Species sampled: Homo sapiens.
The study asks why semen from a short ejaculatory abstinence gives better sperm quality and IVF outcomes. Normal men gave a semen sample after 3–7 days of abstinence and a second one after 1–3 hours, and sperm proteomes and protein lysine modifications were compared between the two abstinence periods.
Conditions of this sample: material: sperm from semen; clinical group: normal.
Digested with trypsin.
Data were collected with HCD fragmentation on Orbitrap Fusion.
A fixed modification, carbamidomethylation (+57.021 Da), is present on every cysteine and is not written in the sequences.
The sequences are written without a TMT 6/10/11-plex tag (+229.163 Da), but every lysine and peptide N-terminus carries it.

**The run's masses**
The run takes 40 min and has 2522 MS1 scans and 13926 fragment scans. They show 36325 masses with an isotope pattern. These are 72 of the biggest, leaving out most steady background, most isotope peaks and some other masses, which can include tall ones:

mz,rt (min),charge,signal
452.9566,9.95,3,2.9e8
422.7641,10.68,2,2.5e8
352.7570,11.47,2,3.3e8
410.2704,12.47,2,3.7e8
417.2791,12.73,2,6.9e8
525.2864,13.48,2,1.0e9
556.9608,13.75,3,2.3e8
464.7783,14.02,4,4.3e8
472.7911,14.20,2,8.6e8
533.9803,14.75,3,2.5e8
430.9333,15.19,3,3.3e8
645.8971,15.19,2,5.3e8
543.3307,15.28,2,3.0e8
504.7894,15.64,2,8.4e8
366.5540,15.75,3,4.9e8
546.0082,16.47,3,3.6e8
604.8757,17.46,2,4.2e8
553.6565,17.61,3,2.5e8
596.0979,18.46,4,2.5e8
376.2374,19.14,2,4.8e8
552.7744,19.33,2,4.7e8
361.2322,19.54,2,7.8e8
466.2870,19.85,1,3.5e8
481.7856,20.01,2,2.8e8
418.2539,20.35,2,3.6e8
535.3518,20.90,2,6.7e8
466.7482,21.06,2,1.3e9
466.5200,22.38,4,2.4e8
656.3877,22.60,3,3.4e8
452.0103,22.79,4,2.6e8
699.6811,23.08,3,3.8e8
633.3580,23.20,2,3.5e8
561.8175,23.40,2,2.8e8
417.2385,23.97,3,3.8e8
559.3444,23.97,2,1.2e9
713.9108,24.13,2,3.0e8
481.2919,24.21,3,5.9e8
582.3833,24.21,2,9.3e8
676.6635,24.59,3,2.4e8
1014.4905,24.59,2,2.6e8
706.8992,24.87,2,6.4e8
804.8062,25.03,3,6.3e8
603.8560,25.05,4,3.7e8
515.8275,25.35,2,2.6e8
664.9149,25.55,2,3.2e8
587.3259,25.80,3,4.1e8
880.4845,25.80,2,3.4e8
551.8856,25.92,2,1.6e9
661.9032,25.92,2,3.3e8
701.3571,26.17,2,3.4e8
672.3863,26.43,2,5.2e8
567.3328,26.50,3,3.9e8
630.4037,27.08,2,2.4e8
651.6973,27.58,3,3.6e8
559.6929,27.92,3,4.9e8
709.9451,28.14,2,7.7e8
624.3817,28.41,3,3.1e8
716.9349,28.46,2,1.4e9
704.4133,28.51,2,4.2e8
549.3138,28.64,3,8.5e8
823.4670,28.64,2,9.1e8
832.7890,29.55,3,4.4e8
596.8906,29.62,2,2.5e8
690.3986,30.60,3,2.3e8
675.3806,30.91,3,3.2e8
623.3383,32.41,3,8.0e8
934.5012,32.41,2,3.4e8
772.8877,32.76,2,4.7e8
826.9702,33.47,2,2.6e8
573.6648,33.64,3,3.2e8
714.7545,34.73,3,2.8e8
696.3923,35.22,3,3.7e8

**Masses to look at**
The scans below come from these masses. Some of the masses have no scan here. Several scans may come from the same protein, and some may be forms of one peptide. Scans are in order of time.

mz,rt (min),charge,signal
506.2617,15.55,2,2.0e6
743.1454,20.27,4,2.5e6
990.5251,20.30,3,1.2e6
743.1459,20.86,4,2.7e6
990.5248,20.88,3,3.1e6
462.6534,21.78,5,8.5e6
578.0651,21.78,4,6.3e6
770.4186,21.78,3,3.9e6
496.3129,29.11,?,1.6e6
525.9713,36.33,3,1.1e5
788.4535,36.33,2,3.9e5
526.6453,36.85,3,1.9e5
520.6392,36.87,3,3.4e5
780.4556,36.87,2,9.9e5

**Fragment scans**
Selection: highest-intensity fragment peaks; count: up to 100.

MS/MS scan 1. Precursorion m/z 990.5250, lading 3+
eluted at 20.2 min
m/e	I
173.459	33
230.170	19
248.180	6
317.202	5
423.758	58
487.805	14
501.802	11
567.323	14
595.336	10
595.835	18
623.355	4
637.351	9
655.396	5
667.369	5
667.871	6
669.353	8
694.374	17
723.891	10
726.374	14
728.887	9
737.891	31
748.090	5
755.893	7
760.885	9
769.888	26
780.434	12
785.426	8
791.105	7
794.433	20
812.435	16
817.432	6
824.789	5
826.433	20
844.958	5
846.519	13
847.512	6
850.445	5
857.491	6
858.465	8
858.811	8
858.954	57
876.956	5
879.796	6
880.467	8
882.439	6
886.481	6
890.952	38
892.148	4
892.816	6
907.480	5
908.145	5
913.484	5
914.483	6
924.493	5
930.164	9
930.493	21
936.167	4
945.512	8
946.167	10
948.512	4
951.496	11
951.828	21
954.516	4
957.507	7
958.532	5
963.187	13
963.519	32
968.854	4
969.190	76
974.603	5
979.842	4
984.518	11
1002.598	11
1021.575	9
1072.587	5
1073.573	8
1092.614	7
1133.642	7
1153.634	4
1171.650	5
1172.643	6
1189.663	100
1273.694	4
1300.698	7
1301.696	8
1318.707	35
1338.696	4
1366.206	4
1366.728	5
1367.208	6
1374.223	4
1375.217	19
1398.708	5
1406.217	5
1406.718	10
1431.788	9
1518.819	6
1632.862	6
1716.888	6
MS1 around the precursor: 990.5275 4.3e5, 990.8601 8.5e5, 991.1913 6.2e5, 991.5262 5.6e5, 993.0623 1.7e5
Proposed peptide: SGKDGVMGM[+15.9949]NSIEPAKETTTNV
How sure: firm, 99%
Assigned peaks:
  1189.663 y9
  969.190 precursor-CH4SO+++
  423.758 b4++
  890.952 b13++
  1318.707 y10
  769.888 b11++
  826.433 b12++
  230.170 intact tag
  595.835 b8++
  726.374 b10++
  567.323 b7++
  501.802 b6++
  984.518 precursor-H2O+++
  1002.598 b6
  595.336 y9++
  1431.788 y11
  1021.575 y7
  760.885 b11-H2O++
  1301.696 y10-H2O iso1
  669.353 b9++
  1133.642 b7
  1092.614 y8
  1300.698 y10-H2O
  1632.862 y13
  817.432 b12-H2O++
  857.491 int. PAKETT
  882.439 b13-NH3++
  1518.819 y12
  1172.643 b8-H2O
  317.202 b1
  1171.650 y9-H2O
  655.396 int. EPAK
  974.603 a6
  1153.634 b16++
  1273.694 b9-CH4SO

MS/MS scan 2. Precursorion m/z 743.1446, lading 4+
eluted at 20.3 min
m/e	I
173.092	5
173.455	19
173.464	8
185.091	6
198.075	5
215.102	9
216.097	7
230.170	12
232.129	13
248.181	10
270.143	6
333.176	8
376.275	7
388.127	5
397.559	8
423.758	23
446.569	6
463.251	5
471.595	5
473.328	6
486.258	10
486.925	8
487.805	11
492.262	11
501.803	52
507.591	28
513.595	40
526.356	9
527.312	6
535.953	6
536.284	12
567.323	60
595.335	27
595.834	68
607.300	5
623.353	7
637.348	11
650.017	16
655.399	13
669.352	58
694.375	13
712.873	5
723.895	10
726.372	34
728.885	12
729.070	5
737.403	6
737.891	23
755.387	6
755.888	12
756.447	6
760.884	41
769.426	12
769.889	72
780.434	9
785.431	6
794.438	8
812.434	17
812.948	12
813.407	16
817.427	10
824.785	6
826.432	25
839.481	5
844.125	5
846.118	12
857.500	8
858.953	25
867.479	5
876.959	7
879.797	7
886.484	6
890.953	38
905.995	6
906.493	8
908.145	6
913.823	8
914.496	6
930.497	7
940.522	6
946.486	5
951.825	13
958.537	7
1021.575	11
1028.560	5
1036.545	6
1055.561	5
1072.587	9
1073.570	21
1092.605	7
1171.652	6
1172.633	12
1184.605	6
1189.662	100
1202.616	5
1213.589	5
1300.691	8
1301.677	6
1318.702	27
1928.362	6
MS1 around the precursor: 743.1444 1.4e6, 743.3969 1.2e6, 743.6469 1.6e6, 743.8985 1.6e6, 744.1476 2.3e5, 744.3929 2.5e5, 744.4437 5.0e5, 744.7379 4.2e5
The same neutral mass as scan 1, at another charge and at about the same time. The peaks in common include scan 1's b11++, b12++, b13++, y7, y8, y9, y9++ and y10.
Proposed peptide: SGKDGVMGM[+15.9949]NSIEPAKETTTNV
How sure: good, 95%
Assigned peaks:
  1189.662 y9
  769.889 b11++
  595.834 b8++
  567.323 b7++
  669.352 b9++
  501.803 b6++
  760.884 b11-H2O++
  890.953 b13++
  726.372 b10++
  1318.702 y10
  595.335 y9++
  826.432 b12++
  423.758 b4++
  812.434 b17+++
  232.129 y2
  655.399 int. EPAK
  846.118 b18+++
  230.170 intact tag
  769.426 b16+++
  1021.575 y7
  817.427 b12-H2O++
  215.102 y2-NH3
  526.356 int. PAK
  333.176 y3
  1300.691 y10-H2O
  1092.605 y8
  879.797 b19+++
  216.097 int. TN
  1301.677 y10-NH3
  1171.652 y9-H2O
  756.447 int. PAKET

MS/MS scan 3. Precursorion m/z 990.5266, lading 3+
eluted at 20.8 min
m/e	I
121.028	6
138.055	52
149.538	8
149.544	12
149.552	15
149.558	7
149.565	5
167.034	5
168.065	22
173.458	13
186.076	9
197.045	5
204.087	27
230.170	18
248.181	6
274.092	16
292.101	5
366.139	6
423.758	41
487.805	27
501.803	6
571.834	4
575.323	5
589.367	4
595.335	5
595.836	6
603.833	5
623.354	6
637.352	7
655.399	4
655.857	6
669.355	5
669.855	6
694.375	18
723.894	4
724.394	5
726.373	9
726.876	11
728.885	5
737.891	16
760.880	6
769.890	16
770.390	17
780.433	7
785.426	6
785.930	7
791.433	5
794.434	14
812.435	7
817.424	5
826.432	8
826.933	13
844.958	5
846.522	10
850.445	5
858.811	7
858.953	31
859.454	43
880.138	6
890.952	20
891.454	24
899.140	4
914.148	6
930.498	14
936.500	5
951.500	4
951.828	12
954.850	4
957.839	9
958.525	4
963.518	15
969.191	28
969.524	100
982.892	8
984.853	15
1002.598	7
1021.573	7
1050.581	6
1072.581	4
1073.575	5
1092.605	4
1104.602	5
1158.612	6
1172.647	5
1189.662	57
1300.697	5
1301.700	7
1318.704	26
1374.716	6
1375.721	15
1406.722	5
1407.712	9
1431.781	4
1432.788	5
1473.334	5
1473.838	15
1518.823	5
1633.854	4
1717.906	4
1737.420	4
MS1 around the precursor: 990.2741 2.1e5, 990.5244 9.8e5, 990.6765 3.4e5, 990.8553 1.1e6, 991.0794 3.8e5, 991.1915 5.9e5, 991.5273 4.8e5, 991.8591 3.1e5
The same precursor as scan 1. A modification may sit on another residue here, which would move the fragments between the two sites. The peaks in common include that scan's b13++, y7, y8, y9, y9++, y10, y11 and y12.
Proposed peptide: SGKDGVM[+15.9949]GMNSIEPAKETTTNV
How sure: good, 90%
Next best: SGKDGVMGM[+15.9949]NSIEPAKETTTNV (speculative, 5%)
Positional isomers that this scan does not fully resolve.
Assigned peaks (top candidate):
  1189.662 y9
  423.758 b4++
  969.191 precursor-CH4SO+++
  1318.704 y10
  891.454 b13++ iso1
  890.952 b13++
  230.170 intact tag
  770.390 b11++ iso1
  769.890 b11++
  984.853 precursor-NH3+++
  826.933 b12++ iso1
  726.876 b10++ iso1
  726.373 b10++
  826.432 b12++
  1021.573 y7
  1301.700 y10-H2O iso1
  1002.598 b6
  501.803 b6++
  669.855 b9++ iso1
  760.880 b11-H2O++
  595.836 y9++ iso1
  817.424 b12-H2O++
  1300.697 y10-H2O
  669.355 b9++
  595.335 y9++
  575.323 b7++
  1432.788 y11 iso1
  603.833 b8++
  1518.823 y12
  1431.781 y11
  655.399 int. EPAK
  1092.605 y8
  1633.854 b12-H2O

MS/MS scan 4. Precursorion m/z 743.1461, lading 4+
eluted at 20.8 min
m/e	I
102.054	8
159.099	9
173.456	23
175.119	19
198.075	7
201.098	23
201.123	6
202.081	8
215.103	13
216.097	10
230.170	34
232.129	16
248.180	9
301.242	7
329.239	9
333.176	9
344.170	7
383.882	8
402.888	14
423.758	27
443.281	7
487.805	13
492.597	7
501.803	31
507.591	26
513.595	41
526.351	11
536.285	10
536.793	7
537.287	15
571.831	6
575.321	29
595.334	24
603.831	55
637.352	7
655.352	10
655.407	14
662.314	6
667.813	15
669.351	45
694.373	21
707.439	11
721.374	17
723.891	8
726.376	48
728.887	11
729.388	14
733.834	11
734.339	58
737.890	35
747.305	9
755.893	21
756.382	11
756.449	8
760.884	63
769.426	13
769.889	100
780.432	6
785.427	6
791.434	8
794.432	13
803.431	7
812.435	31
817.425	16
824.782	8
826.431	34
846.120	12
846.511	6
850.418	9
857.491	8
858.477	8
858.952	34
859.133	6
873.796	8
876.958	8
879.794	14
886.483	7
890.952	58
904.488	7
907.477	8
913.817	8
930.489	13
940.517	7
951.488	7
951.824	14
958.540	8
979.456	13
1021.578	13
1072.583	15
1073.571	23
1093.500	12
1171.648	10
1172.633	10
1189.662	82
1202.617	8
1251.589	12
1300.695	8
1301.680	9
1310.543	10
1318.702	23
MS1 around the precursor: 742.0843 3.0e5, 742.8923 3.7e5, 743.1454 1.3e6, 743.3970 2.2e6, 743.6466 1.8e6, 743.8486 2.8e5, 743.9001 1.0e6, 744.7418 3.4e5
The same neutral mass as scan 1, in a different charge state. A modification may sit on another residue here, which would move the fragments between the two sites. The peaks in common include that scan's b10++, b11++, b12++, b13++, y7, y9, y9++ and y10.
Proposed peptide: SGKDGVM[+15.9949]GMNSIEPAKETTTNV
How sure: firm, 99%
Assigned peaks:
  769.889 b11++
  1189.662 y9
  760.884 b11-H2O++
  890.952 b13++
  603.831 b8++
  726.376 b10++
  669.351 b9++
  230.170 intact tag
  826.431 b12++
  812.435 b17+++
  501.803 b6++
  575.321 b7++
  423.758 b4++
  595.334 y9++
  1318.702 y10
  817.425 b12-H2O++
  232.129 y2
  951.824 b21+++ iso1
  879.794 b19+++
  1021.578 y7
  769.426 b16+++
  215.103 y2-NH3
  846.120 b18+++
  526.351 int. PAK
  1172.633 y9-NH3
  1171.648 y9-H2O
  216.097 int. TN
  1301.680 y10-NH3
  333.176 y3
  202.081 int. NS
  1300.695 y10-H2O
  102.054 imm E
  857.491 int. PAKETT
  756.449 int. PAKET
  951.488 b21+++
  201.123 int. SI
  846.511 b4

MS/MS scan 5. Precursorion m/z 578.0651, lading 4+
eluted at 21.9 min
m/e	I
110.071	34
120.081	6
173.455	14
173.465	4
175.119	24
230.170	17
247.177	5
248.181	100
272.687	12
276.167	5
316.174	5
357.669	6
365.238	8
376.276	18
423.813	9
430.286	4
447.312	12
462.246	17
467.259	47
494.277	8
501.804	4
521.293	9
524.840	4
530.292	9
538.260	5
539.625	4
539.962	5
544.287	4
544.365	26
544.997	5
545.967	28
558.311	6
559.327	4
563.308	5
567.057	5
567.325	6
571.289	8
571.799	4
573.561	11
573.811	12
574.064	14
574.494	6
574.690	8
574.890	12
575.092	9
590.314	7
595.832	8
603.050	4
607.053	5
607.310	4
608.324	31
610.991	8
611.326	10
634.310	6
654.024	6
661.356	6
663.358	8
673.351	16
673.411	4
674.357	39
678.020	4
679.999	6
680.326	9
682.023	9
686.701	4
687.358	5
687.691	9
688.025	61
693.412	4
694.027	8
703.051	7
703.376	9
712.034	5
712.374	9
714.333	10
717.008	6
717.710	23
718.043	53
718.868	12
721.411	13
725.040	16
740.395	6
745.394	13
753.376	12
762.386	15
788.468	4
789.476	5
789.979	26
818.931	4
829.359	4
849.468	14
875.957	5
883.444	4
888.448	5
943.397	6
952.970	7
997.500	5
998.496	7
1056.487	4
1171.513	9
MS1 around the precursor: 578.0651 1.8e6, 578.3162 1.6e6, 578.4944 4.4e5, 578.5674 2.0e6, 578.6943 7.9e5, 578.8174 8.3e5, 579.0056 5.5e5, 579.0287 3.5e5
Compared with scan 2, this peptide measures about 660.32 Da lighter. The peaks in common include that scan's b6++, b7++ and b8++.
Proposed peptide: SGKDGVMGMN[+0.9840]SIEPAK
How sure: firm, 98%
Assigned peaks:
  544.365 y3
  376.276 y1
  230.170 intact tag
  762.386 b11++
  574.064 precursor-NH3++++ iso1
  718.868 b10++
  753.376 b11-H2O++
  573.811 precursor-NH3++++
  447.312 y2
  272.687 y3++
  573.561 precursor-H2O++++
  595.832 b8++
  661.356 b9++
  567.325 b7++
  558.311 b7-H2O++
  883.444 b13++
  673.411 y4
  430.286 y2-NH3
  501.804 b6++
  818.931 b12++

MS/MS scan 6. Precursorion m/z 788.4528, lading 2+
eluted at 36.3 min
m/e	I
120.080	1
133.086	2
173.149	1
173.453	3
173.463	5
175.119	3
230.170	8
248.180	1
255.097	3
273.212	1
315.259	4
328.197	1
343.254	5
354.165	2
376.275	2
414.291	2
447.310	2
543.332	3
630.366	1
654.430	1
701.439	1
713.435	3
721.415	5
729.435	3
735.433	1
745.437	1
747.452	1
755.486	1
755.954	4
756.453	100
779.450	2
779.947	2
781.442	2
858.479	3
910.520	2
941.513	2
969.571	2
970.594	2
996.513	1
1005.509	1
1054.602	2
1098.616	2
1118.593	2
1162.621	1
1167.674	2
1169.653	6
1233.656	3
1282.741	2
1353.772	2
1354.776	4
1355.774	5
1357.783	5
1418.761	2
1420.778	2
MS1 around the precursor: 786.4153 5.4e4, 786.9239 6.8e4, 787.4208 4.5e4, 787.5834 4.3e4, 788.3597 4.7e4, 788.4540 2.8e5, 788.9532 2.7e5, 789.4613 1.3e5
Proposed peptide: IAESVEM[+15.9949]LILGR
How sure: firm, 99%
Assigned peaks:
  756.453 precursor-CH4SO++
  230.170 intact tag
  1169.653 y11-CH4SO
  343.254 b1
  315.259 a1
  1233.656 y11
  543.332 b3
  729.435 b5
  858.479 b6
  175.119 y1
  1054.602 b8-CH4SO
  779.947 precursor-NH3++
  1098.616 y10-CH4SO
  779.450 precursor-H2O++
  969.571 y9-CH4SO
  414.291 b2
  1167.674 b9-CH4SO
  941.513 b7-CH4SO
  1118.593 b8
  654.430 y6-CH4SO
  328.197 y3-NH3
  1005.509 b7
  630.366 b4
  1162.621 y10
  701.439 a5

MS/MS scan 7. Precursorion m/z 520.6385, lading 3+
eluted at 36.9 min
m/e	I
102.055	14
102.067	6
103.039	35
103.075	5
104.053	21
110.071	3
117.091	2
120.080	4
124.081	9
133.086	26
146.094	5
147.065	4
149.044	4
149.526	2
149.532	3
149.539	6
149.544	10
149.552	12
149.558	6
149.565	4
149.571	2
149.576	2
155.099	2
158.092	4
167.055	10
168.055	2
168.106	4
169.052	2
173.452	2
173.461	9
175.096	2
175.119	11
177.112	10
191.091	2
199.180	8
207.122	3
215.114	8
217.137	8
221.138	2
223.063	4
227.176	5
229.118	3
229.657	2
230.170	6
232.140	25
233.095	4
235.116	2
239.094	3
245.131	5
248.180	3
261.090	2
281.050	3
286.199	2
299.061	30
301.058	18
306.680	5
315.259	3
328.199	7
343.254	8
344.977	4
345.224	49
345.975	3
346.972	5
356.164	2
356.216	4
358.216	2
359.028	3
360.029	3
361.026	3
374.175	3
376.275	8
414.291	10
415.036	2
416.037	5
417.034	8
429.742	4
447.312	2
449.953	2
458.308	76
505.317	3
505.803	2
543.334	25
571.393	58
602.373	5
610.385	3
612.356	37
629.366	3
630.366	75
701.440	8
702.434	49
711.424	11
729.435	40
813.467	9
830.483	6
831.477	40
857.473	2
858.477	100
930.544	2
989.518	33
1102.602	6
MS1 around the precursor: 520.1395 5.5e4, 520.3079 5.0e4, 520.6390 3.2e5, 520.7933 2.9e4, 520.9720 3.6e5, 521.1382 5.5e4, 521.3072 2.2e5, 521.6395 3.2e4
Relative to scan 6, the neutral mass is about 16.00 Da lighter. The peaks in common include scan 6's b1, b2, b3, b4, b5, b6 and y1. Shifted by that mass: scan 6's b7 to 989.518, b8 to 1102.602.
Proposed peptide: IAESVEMLILGR
How sure: firm, 99%
Assigned peaks:
  858.477 b6
  458.308 y4
  630.366 b4
  571.393 y5
  702.434 y6
  345.224 y3
  729.435 b5
  831.477 y7
  612.356 b4-H2O
  989.518 b7
  543.334 b3
  232.140 y2
  104.053 imm M
  102.055 imm E
  711.424 b5-H2O
  175.119 y1
  414.291 b2
  813.467 y7-H2O
  701.440 a5
  199.180 int. LI-CO
  215.114 y2-NH3
  343.254 b1
  217.137 int. ML-CO
  328.199 y3-NH3
  230.170 intact tag
  830.483 a6
  1102.602 b8
  245.131 int. ML
  227.176 int. LI
  602.373 a4
  158.092 y1-NH3
  233.095 int. EM-CO
  315.259 a1
  229.118 int. VE
  374.175 int. EML
  356.164 int. EML-H2O
  261.090 int. EM
  286.199 y5++
  930.544 y8
  229.657 y4++
  358.216 int. MLI

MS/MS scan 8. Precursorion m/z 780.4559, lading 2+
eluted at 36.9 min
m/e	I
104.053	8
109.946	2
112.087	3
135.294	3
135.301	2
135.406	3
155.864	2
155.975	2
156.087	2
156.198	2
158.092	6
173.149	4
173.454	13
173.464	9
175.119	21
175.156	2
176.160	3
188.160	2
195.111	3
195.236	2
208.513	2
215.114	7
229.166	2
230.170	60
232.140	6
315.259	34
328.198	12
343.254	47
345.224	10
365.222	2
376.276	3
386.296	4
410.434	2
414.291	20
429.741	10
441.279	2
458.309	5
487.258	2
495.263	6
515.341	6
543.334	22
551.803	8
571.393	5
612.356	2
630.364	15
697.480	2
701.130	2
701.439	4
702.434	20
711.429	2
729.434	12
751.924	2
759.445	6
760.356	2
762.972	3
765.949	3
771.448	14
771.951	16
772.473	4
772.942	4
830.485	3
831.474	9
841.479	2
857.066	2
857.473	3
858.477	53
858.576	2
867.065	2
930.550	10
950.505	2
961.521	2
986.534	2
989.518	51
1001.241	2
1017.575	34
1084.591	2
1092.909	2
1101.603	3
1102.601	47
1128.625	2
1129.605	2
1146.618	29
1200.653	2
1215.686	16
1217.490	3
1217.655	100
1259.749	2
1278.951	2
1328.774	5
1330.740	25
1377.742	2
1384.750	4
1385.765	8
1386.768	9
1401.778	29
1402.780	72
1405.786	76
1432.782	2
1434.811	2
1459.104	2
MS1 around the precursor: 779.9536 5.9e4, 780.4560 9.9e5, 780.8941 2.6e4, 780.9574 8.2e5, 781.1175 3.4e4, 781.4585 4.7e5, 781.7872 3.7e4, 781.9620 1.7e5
The same neutral mass as scan 7, in a different charge state and at about the same time. Shared peaks include scan 7's y1, y2, y3, y4, y5, y6, y7 and y8.
Proposed peptide: IAESVEMLILGR
How sure: firm, 99%
Assigned peaks:
  1217.655 y11
  230.170 intact tag
  858.477 b6
  989.518 b7
  1102.601 b8
  343.254 b1
  315.259 a1
  1017.575 y9
  1146.618 y10
  543.334 b3
  175.119 y1
  414.291 b2
  702.434 y6
  1215.686 b9
  771.951 precursor-H2O++ iso1
  630.364 b4
  771.448 precursor-H2O++
  328.198 y3-NH3
  729.434 b5
  930.550 y8
  345.224 y3
  831.474 y7
  104.053 imm M
  215.114 y2-NH3
  232.140 y2
  515.341 a3
  158.092 y1-NH3
  458.309 y4
  1328.774 b10
  571.393 y5
  701.439 a5
  386.296 a2
  830.485 a6
  112.087 imm R-NH3
  711.429 b5-H2O
  961.521 a7
  1084.591 b8-H2O
  487.258 int. EMLI
  612.356 b4-H2O
  441.279 y4-NH3

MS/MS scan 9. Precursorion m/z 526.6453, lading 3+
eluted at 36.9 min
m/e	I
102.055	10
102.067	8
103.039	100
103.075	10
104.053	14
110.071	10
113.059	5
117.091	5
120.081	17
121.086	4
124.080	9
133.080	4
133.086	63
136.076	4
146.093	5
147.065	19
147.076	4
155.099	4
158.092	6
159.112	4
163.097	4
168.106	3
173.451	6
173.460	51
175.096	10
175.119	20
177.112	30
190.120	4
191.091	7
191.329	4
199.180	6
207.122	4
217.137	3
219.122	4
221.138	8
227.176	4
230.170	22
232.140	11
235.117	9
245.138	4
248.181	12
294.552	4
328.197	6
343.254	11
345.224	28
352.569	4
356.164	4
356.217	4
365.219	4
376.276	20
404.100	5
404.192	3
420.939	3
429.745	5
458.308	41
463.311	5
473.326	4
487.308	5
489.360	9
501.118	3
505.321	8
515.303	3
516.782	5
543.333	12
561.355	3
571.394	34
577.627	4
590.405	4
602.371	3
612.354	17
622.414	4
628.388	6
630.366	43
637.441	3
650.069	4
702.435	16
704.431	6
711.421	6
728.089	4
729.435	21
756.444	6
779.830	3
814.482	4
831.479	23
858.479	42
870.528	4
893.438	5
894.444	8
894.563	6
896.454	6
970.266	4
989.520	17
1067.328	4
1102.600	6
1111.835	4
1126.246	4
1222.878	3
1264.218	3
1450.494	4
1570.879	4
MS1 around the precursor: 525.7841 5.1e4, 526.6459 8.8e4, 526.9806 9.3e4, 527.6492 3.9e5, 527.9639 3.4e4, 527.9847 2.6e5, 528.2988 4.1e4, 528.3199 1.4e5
Proposed peptide: IAESVEM[+15.9949]LILGR at M+2
How sure: good, 90%
Assigned peaks:
  630.366 b4
  858.479 b6
  458.308 y4
  571.394 y5
  345.224 y3
  230.170 intact tag
  729.435 b5
  175.119 y1
  612.354 b4-H2O
  104.053 imm M
  543.333 b3
  232.140 y2
  343.254 b1
  102.055 imm E
  711.421 b5-H2O
  158.092 y1-NH3
  328.197 y3-NH3
  602.371 a4

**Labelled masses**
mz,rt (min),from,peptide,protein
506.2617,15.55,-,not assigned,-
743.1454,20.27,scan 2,SGKDGVMGM[+15.9949]NSIEPAKETTTNV,SLC2A14
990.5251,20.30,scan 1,SGKDGVMGM[+15.9949]NSIEPAKETTTNV,SLC2A14
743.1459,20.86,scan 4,SGKDGVM[+15.9949]GMNSIEPAKETTTNV,SLC2A14
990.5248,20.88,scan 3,SGKDGVM[+15.9949]GMNSIEPAKETTTNV (site uncertain),SLC2A14
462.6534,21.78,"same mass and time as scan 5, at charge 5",SGKDGVMGMN[+0.9840]SIEPAK,SLC2A14
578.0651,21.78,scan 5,SGKDGVMGMN[+0.9840]SIEPAK,SLC2A14
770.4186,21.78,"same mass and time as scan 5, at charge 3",SGKDGVMGMN[+0.9840]SIEPAK,SLC2A14
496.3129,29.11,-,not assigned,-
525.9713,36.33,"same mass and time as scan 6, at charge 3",IAESVEM[+15.9949]LILGR,SLC2A14
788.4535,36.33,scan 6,IAESVEM[+15.9949]LILGR,SLC2A14
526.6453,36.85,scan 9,IAESVEM[+15.9949]LILGR at M+2,SLC2A14
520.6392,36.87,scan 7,IAESVEMLILGR,SLC2A14
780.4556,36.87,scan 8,IAESVEMLILGR,SLC2A14

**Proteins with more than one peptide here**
- Scans 1, 2, 3, 4, 5, 6, 7, 8 and 9: 3 peptides of Solute carrier family 2, facilitated glucose transporter member 14 (SLC2A14, Q8TDB8). These scans cover residues 137-148 and 499-520 of its 520 residues.